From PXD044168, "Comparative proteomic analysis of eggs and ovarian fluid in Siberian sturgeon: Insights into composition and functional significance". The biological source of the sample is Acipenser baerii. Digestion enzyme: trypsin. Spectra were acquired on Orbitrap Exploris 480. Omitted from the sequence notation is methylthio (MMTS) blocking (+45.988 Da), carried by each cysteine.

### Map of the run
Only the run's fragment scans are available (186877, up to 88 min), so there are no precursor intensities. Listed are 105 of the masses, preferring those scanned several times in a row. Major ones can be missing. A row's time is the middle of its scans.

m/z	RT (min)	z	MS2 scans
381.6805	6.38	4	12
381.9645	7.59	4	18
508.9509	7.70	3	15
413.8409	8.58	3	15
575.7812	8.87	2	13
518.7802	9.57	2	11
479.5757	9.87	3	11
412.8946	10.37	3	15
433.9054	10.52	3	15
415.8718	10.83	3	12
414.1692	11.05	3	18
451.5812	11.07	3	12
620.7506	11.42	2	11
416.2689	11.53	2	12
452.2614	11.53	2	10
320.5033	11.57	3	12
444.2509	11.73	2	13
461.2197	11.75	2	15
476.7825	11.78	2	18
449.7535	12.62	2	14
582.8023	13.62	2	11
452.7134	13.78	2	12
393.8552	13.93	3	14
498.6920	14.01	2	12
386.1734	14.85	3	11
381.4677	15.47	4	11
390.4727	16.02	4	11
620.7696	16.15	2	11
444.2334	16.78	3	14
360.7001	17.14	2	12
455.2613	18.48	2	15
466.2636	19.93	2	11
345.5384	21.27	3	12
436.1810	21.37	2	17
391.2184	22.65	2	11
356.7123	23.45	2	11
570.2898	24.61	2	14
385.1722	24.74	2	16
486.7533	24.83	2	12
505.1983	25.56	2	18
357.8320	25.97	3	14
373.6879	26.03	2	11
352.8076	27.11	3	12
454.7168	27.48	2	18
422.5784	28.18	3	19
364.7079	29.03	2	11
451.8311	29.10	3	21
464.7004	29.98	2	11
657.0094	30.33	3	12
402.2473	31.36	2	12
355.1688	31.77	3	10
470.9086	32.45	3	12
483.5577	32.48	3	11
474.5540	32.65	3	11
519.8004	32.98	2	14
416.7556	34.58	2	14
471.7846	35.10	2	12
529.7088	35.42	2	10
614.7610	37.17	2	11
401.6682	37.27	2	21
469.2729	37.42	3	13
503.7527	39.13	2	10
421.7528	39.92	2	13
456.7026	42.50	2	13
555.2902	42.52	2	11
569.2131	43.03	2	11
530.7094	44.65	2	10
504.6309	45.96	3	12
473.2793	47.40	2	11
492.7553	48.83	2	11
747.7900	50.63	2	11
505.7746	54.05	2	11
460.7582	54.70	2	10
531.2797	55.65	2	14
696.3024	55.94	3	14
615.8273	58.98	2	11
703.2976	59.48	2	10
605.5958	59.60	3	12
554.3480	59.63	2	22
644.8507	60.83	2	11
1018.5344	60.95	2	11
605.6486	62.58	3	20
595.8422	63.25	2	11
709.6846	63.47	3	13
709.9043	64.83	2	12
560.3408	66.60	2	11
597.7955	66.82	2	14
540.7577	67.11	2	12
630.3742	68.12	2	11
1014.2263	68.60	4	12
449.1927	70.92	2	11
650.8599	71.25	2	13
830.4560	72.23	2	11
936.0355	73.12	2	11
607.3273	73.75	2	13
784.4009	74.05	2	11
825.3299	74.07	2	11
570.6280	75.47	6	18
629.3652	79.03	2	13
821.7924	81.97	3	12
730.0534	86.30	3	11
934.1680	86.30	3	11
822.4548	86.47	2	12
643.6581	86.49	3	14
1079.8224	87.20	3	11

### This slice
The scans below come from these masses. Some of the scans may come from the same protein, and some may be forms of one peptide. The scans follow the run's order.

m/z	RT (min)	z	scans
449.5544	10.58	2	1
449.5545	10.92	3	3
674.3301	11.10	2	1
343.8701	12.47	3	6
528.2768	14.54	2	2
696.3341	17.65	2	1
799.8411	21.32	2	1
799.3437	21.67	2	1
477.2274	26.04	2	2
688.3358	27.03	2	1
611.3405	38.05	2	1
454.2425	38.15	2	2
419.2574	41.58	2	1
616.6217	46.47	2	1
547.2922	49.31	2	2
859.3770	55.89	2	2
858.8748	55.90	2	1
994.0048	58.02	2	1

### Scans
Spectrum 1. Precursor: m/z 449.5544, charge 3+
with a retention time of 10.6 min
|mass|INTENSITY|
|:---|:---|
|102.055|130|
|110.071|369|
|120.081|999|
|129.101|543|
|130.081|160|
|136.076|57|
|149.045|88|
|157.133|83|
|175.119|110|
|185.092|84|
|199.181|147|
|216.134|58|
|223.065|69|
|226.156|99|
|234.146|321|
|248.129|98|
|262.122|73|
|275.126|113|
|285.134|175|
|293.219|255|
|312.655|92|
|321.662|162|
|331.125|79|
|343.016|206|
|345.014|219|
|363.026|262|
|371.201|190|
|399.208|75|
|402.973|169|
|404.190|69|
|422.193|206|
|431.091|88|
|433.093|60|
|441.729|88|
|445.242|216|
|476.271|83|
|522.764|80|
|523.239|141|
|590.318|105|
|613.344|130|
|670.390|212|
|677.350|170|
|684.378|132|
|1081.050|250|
Best candidate: FHHTFSNEISK
Assignment confidence: confident, 99%
Could also be: none in contention
Annotated peaks: 102.06 is imm. E; 110.07 is imm. H; 120.08 is imm. F; 129.10 is y1-H2O; 216.13 is y2-H2O; 234.15 is y2; 262.12 is b4 2+; 285.13 is b2; 331.13 is int(SNE); 404.19 is b3-H2O; 422.19 is b3; 476.27 is y4; 522.76 is y9-H2O 2+; 523.24 is b4; 590.32 is y5; 677.35 is y6

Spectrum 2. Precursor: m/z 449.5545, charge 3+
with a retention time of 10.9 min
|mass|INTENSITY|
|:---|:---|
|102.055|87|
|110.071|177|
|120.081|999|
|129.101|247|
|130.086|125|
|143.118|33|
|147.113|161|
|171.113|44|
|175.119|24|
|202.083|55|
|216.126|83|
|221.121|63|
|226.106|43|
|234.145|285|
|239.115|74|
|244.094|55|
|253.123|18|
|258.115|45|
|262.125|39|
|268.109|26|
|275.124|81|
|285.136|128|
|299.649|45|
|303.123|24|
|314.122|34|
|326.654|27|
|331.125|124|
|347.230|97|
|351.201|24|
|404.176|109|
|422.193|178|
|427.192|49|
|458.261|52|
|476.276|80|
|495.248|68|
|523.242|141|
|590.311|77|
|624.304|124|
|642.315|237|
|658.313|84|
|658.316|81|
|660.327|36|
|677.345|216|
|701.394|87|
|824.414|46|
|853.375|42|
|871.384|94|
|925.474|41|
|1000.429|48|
Same precursor as scan 1 and at about the same time. Recurring here: that scan's b2, b3, b4, b4 2+, y2, y4, y5 and y6.
Best candidate: FHHTFSNEISK
Assignment confidence: confident, 99%
Could also be: none in contention
Annotated peaks: 102.06 is imm. E; 110.07 is imm. H; 120.08 is imm. F; 129.10 is y1-H2O; 130.09 is y1-NH3; 147.11 is y1; 202.08 is int(SN); 234.15 is y2; 239.12 is int(HT); 244.09 is int(NE); 253.12 is b4-H2O 2+; 262.13 is b4 2+; 275.12 is int(HH); 285.14 is b2; 326.65 is b5-H2O 2+; 331.13 is int(SNE); 347.23 is y3; 422.19 is b3; 427.19 is b7-H2O 2+; 458.26 is y4-H2O; 476.28 is y4; 495.25 is a4; 523.24 is b4; 590.31 is y5; 660.33 is y6-NH3; 677.35 is y6; 824.41 is y7; 853.38 is b7-H2O; 871.38 is b7; 925.47 is y8; 1000.43 is b8

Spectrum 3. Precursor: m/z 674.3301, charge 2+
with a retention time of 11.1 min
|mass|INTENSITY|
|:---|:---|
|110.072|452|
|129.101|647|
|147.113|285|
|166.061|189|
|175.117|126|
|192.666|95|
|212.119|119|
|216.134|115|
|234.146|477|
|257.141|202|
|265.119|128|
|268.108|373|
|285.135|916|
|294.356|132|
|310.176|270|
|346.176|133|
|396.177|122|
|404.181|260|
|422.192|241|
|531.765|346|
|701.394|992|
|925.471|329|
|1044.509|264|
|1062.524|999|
Best candidate: FHHTFSNEISK with an M+1 precursor
Assignment confidence: fairly confident, 85%
Could also be: none in contention
Annotated peaks: 110.07 is imm. H; 129.10 is y1-H2O; 147.11 is y1; 216.13 is y2-H2O; 234.15 is y2; 257.14 is a2; 285.14 is b2; 404.18 is b3-H2O; 422.19 is b3; 531.77 is y9 2+; 925.47 is y8; 1044.51 is y9-H2O; 1062.52 is y9

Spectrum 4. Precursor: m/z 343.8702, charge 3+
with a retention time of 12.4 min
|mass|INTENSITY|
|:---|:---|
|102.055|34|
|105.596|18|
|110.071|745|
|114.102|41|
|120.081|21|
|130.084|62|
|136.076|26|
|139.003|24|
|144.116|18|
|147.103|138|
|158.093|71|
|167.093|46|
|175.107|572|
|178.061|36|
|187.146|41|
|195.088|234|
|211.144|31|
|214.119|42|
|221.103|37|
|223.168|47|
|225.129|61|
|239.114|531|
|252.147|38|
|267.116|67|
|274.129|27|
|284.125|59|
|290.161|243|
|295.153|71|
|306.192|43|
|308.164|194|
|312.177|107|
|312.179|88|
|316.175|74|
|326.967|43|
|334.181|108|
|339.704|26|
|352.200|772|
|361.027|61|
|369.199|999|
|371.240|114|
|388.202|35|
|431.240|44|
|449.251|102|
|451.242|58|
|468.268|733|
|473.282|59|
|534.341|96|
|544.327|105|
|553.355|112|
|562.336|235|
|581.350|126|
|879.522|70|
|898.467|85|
Best candidate: HTLPLVGHR
Assignment confidence: confident, 99%
Could also be: none in contention
Annotated peaks: 110.07 is imm. H; 158.09 is y1-NH3; 167.09 is int(GH-CO); 195.09 is int(GH); 211.14 is int(LP); 221.10 is b2-H2O; 225.13 is b4 2+; 239.11 is b2; 295.15 is y2-NH3; 312.18 is y2; 339.70 is y6 2+; 352.20 is b3; 369.20 is y3; 431.24 is b4-H2O; 449.25 is b4; 451.24 is y4-NH3; 468.27 is y4; 534.34 is a5; 544.33 is b5-H2O; 562.34 is b5; 581.35 is y5

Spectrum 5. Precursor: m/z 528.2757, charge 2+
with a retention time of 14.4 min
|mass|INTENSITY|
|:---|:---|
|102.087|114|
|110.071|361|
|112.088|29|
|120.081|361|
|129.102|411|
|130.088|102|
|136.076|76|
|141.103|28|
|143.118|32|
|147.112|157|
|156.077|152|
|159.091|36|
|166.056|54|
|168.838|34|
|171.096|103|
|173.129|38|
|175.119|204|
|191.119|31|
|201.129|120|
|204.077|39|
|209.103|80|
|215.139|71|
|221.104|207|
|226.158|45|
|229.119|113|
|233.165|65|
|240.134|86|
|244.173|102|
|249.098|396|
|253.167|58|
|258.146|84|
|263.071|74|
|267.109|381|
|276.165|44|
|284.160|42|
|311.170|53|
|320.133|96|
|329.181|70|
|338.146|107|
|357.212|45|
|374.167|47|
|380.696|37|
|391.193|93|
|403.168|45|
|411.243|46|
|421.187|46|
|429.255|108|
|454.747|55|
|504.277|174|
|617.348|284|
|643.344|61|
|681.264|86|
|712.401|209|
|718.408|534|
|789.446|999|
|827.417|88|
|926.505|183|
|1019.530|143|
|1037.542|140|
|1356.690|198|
Best candidate: EHATLLSER
Assignment confidence: confident, 99%
Could also be: none in contention
Annotated peaks: 110.07 is imm. H; 112.09 is imm. R-NH3; 175.12 is y1; 209.10 is int(HA); 215.14 is int(TL); 249.10 is b2-H2O; 267.11 is b2; 320.13 is b3-H2O; 338.15 is b3; 374.17 is y3-NH3; 391.19 is y3; 421.19 is b4-H2O; 454.75 is y8-H2O 2+; 504.28 is y4; 718.41 is y6; 789.45 is y7; 926.51 is y8

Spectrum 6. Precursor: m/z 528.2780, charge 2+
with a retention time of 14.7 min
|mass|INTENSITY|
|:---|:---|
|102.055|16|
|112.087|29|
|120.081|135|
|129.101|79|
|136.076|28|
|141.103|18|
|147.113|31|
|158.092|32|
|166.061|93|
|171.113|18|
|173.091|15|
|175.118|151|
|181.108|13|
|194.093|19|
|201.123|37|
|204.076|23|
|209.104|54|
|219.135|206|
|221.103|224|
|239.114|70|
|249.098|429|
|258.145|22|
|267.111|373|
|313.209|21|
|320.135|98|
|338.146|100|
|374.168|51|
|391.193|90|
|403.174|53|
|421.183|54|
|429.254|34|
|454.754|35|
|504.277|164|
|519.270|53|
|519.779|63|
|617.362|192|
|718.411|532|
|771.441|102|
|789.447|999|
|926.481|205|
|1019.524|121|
Same precursor as scan 5 and at about the same time. Shared peaks include that scan's b2, b3, y1, y3, y4, y6 and y7.
Best candidate: EHATLLSER
Assignment confidence: confident, 99%
Could also be: none in contention
Annotated peaks: 102.06 is a1; 112.09 is imm. R-NH3; 158.09 is y1-NH3; 173.09 is int(AT); 175.12 is y1; 181.11 is int(HA-CO); 201.12 is int(LS); 209.10 is int(HA); 239.11 is a2; 249.10 is b2-H2O; 267.11 is b2; 320.14 is b3-H2O; 338.15 is b3; 374.17 is y3-NH3; 391.19 is y3; 421.18 is b4-H2O; 454.75 is y8-H2O 2+; 504.28 is y4; 519.27 is precursor-H2O 2+; 617.36 is y5; 718.41 is y6; 771.44 is y7-H2O; 789.45 is y7

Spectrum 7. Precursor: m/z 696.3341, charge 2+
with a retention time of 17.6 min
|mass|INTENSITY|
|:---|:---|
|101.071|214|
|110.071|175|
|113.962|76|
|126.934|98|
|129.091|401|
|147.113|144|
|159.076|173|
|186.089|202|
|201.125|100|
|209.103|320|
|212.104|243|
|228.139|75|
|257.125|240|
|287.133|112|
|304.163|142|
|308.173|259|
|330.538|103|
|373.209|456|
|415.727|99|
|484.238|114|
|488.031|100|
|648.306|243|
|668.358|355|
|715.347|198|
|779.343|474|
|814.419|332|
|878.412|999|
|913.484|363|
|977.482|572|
Best candidate: ASAGQVVMM(ox)QPEK
Assignment confidence: fairly confident, 95%
Could also be: none in contention
Annotated peaks: 101.07 is imm. Q; 147.11 is y1; 159.08 is b2; 186.09 is int(GQ); 212.10 is b3-H2O; 257.13 is int(AGQ); 287.13 is b4; 373.21 is y3; 484.24 is y4-NH3; 648.31 is y5; 715.35 is y6-CH4SO; 779.34 is y6; 814.42 is y7-CH4SO; 878.41 is y7; 913.48 is y8-CH4SO; 977.48 is y8

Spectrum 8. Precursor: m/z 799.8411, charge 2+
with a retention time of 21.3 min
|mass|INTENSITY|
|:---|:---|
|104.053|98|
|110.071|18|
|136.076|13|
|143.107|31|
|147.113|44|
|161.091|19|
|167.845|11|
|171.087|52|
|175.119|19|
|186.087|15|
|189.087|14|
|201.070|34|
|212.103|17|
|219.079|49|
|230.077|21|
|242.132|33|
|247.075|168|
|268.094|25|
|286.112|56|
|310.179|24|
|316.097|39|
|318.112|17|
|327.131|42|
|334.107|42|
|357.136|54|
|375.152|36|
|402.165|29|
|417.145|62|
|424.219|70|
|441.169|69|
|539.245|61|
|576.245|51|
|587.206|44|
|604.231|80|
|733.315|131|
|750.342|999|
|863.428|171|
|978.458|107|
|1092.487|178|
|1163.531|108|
Best candidate: MDSTANDIPNDNYK with an M+1 precursor
Assignment confidence: confident, 99%
Could also be: none in contention
Annotated peaks: 104.05 is imm. M; 136.08 is imm. Y; 147.11 is y1; 161.09 is int(ST-CO); 186.09 is int(AN); 189.09 is int(ST); 212.10 is int(PN); 219.08 is a2; 230.08 is int(ND); 247.08 is b2; 310.18 is y2; 316.10 is b3-H2O; 327.13 is int(PND); 334.11 is b3; 375.15 is int(DSTA); 402.17 is int(TAND); 417.15 is b4-H2O; 424.22 is y3; 539.25 is y4; 733.32 is y6-NH3; 750.34 is y6; 863.43 is y7; 978.46 is y8; 1092.49 is y9; 1163.53 is y10

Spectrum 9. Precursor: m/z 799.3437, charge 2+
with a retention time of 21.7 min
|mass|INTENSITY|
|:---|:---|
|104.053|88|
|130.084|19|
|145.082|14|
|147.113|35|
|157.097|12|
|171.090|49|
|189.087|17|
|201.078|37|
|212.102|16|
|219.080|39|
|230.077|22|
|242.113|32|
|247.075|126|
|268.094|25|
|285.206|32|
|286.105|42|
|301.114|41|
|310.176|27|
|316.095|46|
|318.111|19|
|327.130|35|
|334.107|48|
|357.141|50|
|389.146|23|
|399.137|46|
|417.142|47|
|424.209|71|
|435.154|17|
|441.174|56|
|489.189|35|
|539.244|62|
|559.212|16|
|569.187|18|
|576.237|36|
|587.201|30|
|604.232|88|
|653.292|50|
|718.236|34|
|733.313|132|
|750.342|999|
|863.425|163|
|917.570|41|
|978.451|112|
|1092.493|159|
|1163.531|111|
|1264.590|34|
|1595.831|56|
Best candidate: MDSTANDIPNDNYK
Assignment confidence: confident, 99%
Could also be: none in contention
Annotated peaks: 104.05 is imm. M; 130.08 is y1-NH3; 147.11 is y1; 189.09 is int(ST); 212.10 is int(PN); 219.08 is a2; 230.08 is int(ND); 247.08 is b2; 301.11 is int(AND); 310.18 is y2; 316.10 is b3-H2O; 327.13 is int(PND); 334.11 is b3; 417.14 is b4-H2O; 435.15 is b4; 441.17 is int(PNDN); 539.24 is y4; 604.23 is int(PNDNY); 653.29 is y5; 718.24 is b7-NH3; 733.31 is y6-NH3; 750.34 is y6; 863.43 is y7; 978.45 is y8; 1092.49 is y9; 1163.53 is y10; 1264.59 is y11

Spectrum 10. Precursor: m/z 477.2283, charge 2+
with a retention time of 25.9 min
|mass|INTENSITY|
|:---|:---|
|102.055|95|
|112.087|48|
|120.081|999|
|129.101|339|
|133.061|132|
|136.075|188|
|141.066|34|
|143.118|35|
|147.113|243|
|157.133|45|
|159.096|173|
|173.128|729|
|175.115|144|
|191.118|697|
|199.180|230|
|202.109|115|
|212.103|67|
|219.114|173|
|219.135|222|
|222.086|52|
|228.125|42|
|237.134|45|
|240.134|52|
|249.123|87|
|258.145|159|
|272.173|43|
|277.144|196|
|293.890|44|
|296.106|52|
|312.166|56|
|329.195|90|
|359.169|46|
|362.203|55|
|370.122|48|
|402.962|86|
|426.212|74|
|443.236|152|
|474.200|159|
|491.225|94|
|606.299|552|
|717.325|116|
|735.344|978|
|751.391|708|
Best candidate: AFEYNGPR
Assignment confidence: confident, 99%
Could also be: none in contention
Annotated peaks: 102.06 is imm. E; 112.09 is imm. R-NH3; 120.08 is imm. F; 136.08 is imm. Y; 191.12 is a2; 219.11 is b2; 272.17 is y2; 312.17 is y3-NH3; 329.20 is y3; 359.17 is y6-H2O 2+; 426.21 is y4-NH3; 443.24 is y4; 606.30 is y5; 717.33 is y6-H2O; 735.34 is y6

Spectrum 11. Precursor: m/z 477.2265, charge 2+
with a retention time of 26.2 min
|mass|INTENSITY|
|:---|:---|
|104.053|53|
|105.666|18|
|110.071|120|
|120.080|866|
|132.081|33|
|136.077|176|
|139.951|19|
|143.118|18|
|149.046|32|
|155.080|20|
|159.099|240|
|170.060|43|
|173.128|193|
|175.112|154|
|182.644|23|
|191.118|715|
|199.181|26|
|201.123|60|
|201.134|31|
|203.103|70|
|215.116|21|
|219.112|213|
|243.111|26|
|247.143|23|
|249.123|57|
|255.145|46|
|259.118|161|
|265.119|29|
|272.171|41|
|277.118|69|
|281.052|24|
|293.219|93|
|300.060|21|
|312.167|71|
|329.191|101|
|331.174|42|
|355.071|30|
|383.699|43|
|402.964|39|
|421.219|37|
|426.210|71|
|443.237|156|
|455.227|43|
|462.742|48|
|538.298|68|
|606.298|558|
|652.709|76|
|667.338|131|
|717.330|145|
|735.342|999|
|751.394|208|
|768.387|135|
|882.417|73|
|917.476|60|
Same precursor as scan 10 and at about the same time. Recurring here: scan 10's b2, y2, y3, y4, y5 and y6.
Best candidate: AFEYNGPR
Assignment confidence: confident, 99%
Could also be: none in contention
Annotated peaks: 120.08 is imm. F; 136.08 is imm. Y; 155.08 is int(GP); 191.12 is a2; 219.11 is b2; 249.12 is int(FE-CO); 255.15 is y2-NH3; 272.17 is y2; 277.12 is int(FE); 312.17 is y3-NH3; 329.19 is y3; 426.21 is y4-NH3; 443.24 is y4; 606.30 is y5; 717.33 is y6-H2O; 735.34 is y6; 882.42 is y7

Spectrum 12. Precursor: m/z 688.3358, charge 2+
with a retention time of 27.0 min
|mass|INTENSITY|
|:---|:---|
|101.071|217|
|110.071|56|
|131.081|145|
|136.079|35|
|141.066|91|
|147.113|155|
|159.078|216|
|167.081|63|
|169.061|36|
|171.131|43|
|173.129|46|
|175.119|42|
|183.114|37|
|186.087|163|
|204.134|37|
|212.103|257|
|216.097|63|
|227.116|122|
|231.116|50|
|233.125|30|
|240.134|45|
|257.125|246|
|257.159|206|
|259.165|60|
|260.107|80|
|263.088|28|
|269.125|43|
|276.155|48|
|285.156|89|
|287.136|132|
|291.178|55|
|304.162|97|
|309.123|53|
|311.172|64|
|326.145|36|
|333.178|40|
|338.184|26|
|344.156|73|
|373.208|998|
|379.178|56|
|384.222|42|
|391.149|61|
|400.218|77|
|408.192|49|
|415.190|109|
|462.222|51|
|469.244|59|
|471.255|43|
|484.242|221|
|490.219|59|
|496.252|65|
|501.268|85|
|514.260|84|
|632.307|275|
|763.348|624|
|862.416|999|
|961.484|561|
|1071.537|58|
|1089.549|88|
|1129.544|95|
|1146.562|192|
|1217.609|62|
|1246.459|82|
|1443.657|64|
Compared with scan 7, this peptide measures about 16.00 Da lighter. The peaks in common include that scan's b2, b4, y1 and y3. Shifted by that mass: scan 7's y5 to 632.31, y6 to 763.35, y7 to 862.42, y8 to 961.48.
Best candidate: ASAGQVVMMQPEK
Assignment confidence: confident, 99%
Could also be: none in contention
Annotated peaks: 101.07 is imm. Q; 131.08 is a2; 141.07 is b2-H2O; 147.11 is y1; 159.08 is b2; 186.09 is int(GQ); 212.10 is b3-H2O; 216.10 is int(SAG); 231.12 is int(VM); 257.13 is int(AGQ); 260.11 is int(MQ); 263.09 is int(MM); 269.13 is b4-H2O; 276.16 is y2; 285.16 is int(GQV); 287.14 is b4; 344.16 is int(SAGQ); 373.21 is y3; 384.22 is int(GQVV); 391.15 is int(MMQ); 415.19 is b5; 484.24 is y4-NH3; 496.25 is b6-H2O; 501.27 is y4; 514.26 is b6; 632.31 is y5; 763.35 is y6; 862.42 is y7; 961.48 is y8; 1071.54 is y9-H2O; 1089.55 is y9; 1129.54 is y10-NH3; 1146.56 is y10; 1217.61 is y11

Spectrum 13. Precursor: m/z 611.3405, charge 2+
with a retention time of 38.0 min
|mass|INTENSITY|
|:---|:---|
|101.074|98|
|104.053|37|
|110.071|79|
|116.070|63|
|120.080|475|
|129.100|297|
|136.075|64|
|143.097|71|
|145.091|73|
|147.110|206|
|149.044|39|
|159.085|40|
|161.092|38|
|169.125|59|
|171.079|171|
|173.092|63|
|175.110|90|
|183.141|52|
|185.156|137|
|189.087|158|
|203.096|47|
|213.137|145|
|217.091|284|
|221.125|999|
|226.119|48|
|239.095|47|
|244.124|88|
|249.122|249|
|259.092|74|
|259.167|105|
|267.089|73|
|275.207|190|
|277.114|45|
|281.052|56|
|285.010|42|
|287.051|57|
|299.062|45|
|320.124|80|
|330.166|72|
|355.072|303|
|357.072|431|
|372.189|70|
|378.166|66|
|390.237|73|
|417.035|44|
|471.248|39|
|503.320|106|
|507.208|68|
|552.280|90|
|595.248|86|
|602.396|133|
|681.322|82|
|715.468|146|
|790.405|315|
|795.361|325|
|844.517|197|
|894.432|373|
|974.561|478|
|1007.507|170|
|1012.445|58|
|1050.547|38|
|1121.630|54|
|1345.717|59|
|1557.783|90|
Best candidate: TFEEIVLDKK
Assignment confidence: confident, 99%
Could also be: none in contention
Annotated peaks: 120.08 is imm. F; 221.13 is a2; 249.12 is b2; 275.21 is y2; 378.17 is b3; 390.24 is y3; 471.25 is int(EEIV); 503.32 is y4; 507.21 is b4; 602.40 is y5; 715.47 is y6; 844.52 is y7

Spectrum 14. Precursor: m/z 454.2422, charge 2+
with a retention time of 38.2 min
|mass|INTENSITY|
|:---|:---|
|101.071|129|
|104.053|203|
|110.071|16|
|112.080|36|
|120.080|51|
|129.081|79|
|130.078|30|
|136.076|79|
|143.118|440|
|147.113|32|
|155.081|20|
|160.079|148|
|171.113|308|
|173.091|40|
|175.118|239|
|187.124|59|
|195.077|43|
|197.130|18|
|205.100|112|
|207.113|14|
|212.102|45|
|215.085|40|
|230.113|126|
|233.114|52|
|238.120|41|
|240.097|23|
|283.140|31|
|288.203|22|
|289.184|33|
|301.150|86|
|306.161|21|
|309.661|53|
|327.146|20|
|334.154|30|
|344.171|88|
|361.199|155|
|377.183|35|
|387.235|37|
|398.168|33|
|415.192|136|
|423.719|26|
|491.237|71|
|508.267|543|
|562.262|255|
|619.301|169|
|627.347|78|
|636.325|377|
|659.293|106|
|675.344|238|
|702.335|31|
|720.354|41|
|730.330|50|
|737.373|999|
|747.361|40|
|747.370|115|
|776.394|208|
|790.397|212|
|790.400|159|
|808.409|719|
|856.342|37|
Best candidate: VATQFWR
Assignment confidence: confident, 99%
Could also be: none in contention
Annotated peaks: 101.07 is imm. Q; 120.08 is imm. F; 143.12 is a2; 155.08 is int(AT-H2O); 171.11 is b2; 173.09 is int(AT); 175.12 is y1; 212.10 is int(TQ-H2O); 230.11 is int(TQ); 283.14 is int(ATQ-H2O); 301.15 is int(ATQ); 306.16 is int(FW-CO); 334.15 is int(FW); 344.17 is y2-NH3; 361.20 is y2; 377.18 is int(TQF); 491.24 is y3-NH3; 508.27 is y3; 619.30 is y4-NH3; 636.33 is y4; 737.37 is y5; 790.40 is y6-H2O; 808.41 is y6

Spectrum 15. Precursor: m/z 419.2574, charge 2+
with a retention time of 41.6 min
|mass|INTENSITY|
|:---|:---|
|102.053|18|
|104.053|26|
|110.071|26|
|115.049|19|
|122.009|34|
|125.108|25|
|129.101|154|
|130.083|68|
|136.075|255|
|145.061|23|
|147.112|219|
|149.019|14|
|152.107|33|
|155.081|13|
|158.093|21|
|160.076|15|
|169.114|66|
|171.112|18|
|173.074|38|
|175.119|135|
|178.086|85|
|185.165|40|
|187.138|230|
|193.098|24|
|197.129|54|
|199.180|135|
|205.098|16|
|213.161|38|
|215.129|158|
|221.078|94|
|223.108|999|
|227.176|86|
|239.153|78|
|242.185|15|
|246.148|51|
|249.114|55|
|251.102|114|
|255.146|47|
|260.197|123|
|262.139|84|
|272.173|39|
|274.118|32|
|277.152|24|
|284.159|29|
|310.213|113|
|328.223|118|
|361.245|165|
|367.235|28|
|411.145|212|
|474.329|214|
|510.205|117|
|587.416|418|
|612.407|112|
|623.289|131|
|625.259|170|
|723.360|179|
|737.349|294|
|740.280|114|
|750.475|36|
Best candidate: SYILTIK
Assignment confidence: confident, 99%
Could also be: none in contention
Annotated peaks: 129.10 is y1-H2O; 136.08 is imm. Y; 147.11 is y1; 199.18 is int(IL-CO); 223.11 is a2; 227.18 is int(IL); 242.19 is y2-H2O; 251.10 is b2; 260.20 is y2; 310.21 is int(ILT-H2O); 328.22 is int(ILT); 361.25 is y3; 474.33 is y4; 587.42 is y5; 750.48 is y6

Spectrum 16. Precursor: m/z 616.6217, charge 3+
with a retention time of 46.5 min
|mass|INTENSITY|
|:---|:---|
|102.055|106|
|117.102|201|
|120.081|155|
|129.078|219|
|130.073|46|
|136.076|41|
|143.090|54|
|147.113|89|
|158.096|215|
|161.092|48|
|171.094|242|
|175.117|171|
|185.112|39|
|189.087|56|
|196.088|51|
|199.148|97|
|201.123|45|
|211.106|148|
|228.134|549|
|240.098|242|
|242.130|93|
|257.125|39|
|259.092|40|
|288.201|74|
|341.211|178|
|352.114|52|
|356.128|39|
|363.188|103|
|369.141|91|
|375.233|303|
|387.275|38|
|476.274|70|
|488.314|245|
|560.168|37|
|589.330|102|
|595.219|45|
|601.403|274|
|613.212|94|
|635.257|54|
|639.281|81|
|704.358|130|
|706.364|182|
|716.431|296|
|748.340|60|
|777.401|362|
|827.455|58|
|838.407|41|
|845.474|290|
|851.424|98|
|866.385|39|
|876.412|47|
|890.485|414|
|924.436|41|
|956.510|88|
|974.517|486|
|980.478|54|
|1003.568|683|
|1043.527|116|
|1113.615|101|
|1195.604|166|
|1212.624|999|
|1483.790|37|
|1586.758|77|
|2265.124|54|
Best candidate: KYSMEPEEFDSDVLR with an M+3 precursor
Assignment confidence: fairly confident, 90%
Could also be: none in contention
Annotated peaks: 102.06 is imm. E; 120.08 is imm. F; 136.08 is imm. Y; 175.12 is y1; 288.20 is y2; 387.28 is y3; 589.33 is y5; 639.28 is b5; 704.36 is y6; 851.42 is y7; 980.48 is y8

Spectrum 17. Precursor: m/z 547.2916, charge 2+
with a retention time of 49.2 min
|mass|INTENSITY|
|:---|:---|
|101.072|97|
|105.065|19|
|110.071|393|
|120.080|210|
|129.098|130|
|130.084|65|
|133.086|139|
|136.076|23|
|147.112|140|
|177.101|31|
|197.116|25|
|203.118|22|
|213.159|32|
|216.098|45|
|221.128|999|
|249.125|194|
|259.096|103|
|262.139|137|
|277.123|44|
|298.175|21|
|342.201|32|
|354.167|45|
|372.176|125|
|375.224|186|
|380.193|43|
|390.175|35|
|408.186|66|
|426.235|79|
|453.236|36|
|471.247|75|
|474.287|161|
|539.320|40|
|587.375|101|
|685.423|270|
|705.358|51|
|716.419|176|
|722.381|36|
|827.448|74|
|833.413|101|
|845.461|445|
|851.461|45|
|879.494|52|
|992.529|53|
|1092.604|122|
Compared with scan 13, the neutral mass is about 128.10 Da lighter. Recurring here: that scan's b2. Moved by the same mass: that scan's y2 to 147.11 (y1 here), y3 to 262.14 (y2 here), y4 to 375.22 (y3 here), y5 to 474.29 (y4 here), y6 to 587.38 (y5 here).
Best candidate: TFEEIVLDK
Assignment confidence: confident, 99%
Could also be: none in contention
Annotated peaks: 120.08 is imm. F; 130.08 is y1-NH3; 147.11 is y1; 213.16 is int(IV); 221.13 is a2; 249.13 is b2; 262.14 is y2; 342.20 is int(EIV); 354.17 is int(EEI-H2O); 372.18 is int(EEI); 375.22 is y3; 471.25 is int(EEIV); 474.29 is y4; 587.38 is y5; 716.42 is y6; 827.45 is y7-H2O; 845.46 is y7; 992.53 is y8

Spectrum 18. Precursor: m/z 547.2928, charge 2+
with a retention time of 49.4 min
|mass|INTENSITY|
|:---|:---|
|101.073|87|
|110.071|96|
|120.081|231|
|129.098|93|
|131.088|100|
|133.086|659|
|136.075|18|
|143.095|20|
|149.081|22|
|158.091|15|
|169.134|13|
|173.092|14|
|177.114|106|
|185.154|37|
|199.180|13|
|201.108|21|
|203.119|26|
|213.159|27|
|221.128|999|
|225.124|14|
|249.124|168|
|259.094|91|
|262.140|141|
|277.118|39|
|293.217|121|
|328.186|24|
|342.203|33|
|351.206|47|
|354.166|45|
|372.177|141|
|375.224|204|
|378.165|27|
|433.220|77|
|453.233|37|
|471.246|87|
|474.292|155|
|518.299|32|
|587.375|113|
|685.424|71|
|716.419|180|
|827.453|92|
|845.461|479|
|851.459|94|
Same precursor as scan 17 and at about the same time. The peaks in common include scan 17's b2, y2, y3, y4, y5, y6 and y7.
Best candidate: TFEEIVLDK
Assignment confidence: confident, 99%
Could also be: none in contention
Annotated peaks: 120.08 is imm. F; 213.16 is int(IV); 221.13 is a2; 249.12 is b2; 259.09 is int(EE); 262.14 is y2; 277.12 is int(FE); 328.19 is int(VLD); 342.20 is int(EIV); 354.17 is int(EEI-H2O); 372.18 is int(EEI); 375.22 is y3; 378.17 is b3; 471.25 is int(EEIV); 474.29 is y4; 587.38 is y5; 716.42 is y6; 827.45 is y7-H2O; 845.46 is y7

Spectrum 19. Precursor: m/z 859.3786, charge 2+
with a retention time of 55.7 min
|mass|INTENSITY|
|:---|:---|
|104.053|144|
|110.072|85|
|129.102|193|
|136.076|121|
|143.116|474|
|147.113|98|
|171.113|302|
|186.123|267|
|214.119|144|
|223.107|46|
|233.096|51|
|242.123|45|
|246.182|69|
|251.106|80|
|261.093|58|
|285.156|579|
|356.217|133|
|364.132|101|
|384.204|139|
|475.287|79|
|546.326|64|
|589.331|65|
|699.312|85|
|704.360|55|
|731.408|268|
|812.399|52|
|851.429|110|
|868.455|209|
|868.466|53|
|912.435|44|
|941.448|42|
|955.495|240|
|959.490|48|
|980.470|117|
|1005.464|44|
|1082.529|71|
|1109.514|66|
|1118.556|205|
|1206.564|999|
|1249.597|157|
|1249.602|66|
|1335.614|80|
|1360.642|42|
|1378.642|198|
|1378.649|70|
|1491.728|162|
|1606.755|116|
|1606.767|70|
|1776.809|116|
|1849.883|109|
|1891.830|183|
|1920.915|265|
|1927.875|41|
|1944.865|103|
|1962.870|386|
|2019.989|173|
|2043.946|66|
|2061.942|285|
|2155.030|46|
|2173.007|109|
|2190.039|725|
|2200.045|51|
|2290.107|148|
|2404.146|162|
Best candidate: YSMEPEEFDSDVLR with an M+1 precursor
Assignment confidence: confident, 99%
Could also be: none in contention
Annotated peaks: 104.05 is imm. M; 136.08 is imm. Y; 223.11 is a2; 233.10 is b2-H2O; 251.11 is b2; 364.13 is b3-H2O; 589.33 is y5; 704.36 is y6; 851.43 is y7; 980.47 is y8; 1109.51 is y9; 1206.56 is y10; 1335.61 is y11

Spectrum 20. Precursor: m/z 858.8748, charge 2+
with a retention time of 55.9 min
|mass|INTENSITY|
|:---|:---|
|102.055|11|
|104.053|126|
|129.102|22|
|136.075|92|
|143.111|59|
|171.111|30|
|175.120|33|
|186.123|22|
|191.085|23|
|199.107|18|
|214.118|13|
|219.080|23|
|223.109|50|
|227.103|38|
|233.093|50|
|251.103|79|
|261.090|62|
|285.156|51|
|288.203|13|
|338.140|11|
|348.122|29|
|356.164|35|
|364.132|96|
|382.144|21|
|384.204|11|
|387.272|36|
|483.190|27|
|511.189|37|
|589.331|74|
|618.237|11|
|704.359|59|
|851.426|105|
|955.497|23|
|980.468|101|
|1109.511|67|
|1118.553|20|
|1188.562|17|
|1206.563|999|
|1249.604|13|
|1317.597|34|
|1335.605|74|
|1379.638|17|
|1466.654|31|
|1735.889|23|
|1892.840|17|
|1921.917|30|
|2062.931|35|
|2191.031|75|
Best candidate: YSMEPEEFDSDVLR
Assignment confidence: confident, 99%
Could also be: none in contention
Annotated peaks: 102.06 is imm. E; 104.05 is imm. M; 136.08 is imm. Y; 175.12 is y1; 191.09 is int(SM-CO); 199.11 is int(EP-CO); 219.08 is int(SM); 223.11 is a2; 227.10 is int(EP); 233.09 is b2-H2O; 251.10 is b2; 261.09 is int(ME); 288.20 is y2; 348.12 is int(SME); 364.13 is b3-H2O; 382.14 is b3; 387.27 is y3; 483.19 is a4; 511.19 is b4; 589.33 is y5; 618.24 is int(PEEFD); 704.36 is y6; 851.43 is y7; 980.47 is y8; 1109.51 is y9; 1188.56 is y10-H2O; 1206.56 is y10; 1317.60 is y11-H2O; 1335.61 is y11; 1466.65 is y12

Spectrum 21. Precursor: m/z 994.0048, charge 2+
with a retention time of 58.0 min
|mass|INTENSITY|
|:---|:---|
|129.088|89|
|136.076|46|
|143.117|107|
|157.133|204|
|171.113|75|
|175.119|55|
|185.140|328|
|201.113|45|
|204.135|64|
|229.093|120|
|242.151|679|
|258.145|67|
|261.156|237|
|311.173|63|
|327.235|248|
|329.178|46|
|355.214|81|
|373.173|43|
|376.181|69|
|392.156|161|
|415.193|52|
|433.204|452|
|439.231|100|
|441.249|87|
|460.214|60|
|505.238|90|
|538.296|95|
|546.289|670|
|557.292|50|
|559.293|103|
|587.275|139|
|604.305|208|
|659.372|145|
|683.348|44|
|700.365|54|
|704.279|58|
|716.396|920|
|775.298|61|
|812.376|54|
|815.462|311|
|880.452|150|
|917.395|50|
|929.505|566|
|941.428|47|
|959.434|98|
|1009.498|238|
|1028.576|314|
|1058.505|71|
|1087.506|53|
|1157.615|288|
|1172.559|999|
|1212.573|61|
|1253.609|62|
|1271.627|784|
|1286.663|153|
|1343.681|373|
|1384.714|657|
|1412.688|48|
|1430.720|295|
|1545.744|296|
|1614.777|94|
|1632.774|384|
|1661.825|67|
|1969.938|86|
Best candidate: ALGLSDSGEEVNVGILGDGGK
Assignment confidence: confident, 99%
Could also be: none in contention
Annotated peaks: 143.12 is int(LG-CO); 157.13 is a2; 171.11 is int(LG); 204.14 is y2; 242.15 is b3; 258.15 is int(GLS); 261.16 is y3; 373.17 is int(GLSD); 376.18 is y4; 415.19 is y5-H2O; 433.20 is y5; 546.29 is y6; 557.29 is b6; 659.37 is y7; 716.40 is y8; 812.38 is b9-H2O; 815.46 is y9; 929.51 is y10; 941.43 is b10-H2O; 959.43 is b10; 1028.58 is y11; 1058.51 is b11; 1157.62 is y12; 1172.56 is b12; 1253.61 is b13-H2O; 1271.63 is b13; 1286.66 is y13; 1343.68 is y14; 1412.69 is y15-H2O; 1430.72 is y15; 1545.74 is y16; 1614.78 is y17-H2O; 1632.77 is y17

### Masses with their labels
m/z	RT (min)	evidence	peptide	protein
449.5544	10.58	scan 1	FHHTFSNEISK	Protein disulfide-isomerase A4 (A0A444UFU9)
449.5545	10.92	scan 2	FHHTFSNEISK	Protein disulfide-isomerase A4 (A0A444UFU9)
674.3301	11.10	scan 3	FHHTFSNEISK with an M+1 precursor	Protein disulfide-isomerase A4 (A0A444UFU9)
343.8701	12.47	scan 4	HTLPLVGHR	Protein disulfide-isomerase A4 (A0A444UFU9)
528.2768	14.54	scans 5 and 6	EHATLLSER	Protein disulfide-isomerase A4 (A0A444UFU9)
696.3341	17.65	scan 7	ASAGQVVMM(ox)QPEK	Protein disulfide-isomerase A4 (A0A444UFU9)
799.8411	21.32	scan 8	MDSTANDIPNDNYK with an M+1 precursor	Protein disulfide-isomerase A4 (A0A444UFU9)
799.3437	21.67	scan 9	MDSTANDIPNDNYK	Protein disulfide-isomerase A4 (A0A444UFU9)
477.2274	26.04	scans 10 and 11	AFEYNGPR	Protein disulfide-isomerase A4 (A0A444UFU9)
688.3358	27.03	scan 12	ASAGQVVMMQPEK	Protein disulfide-isomerase A4 (A0A444UFU9)
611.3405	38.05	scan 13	TFEEIVLDKK	Protein disulfide-isomerase A4 (A0A444UFU9)
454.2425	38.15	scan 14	VATQFWR	Protein disulfide-isomerase A4 (A0A444UFU9)
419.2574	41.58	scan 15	SYILTIK	Protein disulfide-isomerase A4 (A0A444UFU9)
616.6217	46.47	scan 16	KYSMEPEEFDSDVLR with an M+3 precursor	Protein disulfide-isomerase A4 (A0A444UFU9)
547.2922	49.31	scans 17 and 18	TFEEIVLDK	Protein disulfide-isomerase A4 (A0A444UFU9)
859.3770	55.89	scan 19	YSMEPEEFDSDVLR with an M+1 precursor	Protein disulfide-isomerase A4 (A0A444UFU9)
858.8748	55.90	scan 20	YSMEPEEFDSDVLR	Protein disulfide-isomerase A4 (A0A444UFU9)
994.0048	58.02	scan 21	ALGLSDSGEEVNVGILGDGGK	Protein disulfide-isomerase A4 (A0A444UFU9)

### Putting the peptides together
- Scans 1, 2, 3, 4, 5, 6, 7, 8, 9, 10, 11, 12, 13, 14, 15, 16, 17, 18, 19, 20 and 21: 13 peptides of Protein disulfide-isomerase A4 (EOD39_5027, A0A444UFU9, Acipenser ruthenus). These scans cover residues 257-264, 330-340, 344-356, 365-371, 386-394, 423-429, 458-493, 528-537, 577-590 and 627-635 of its 640 residues.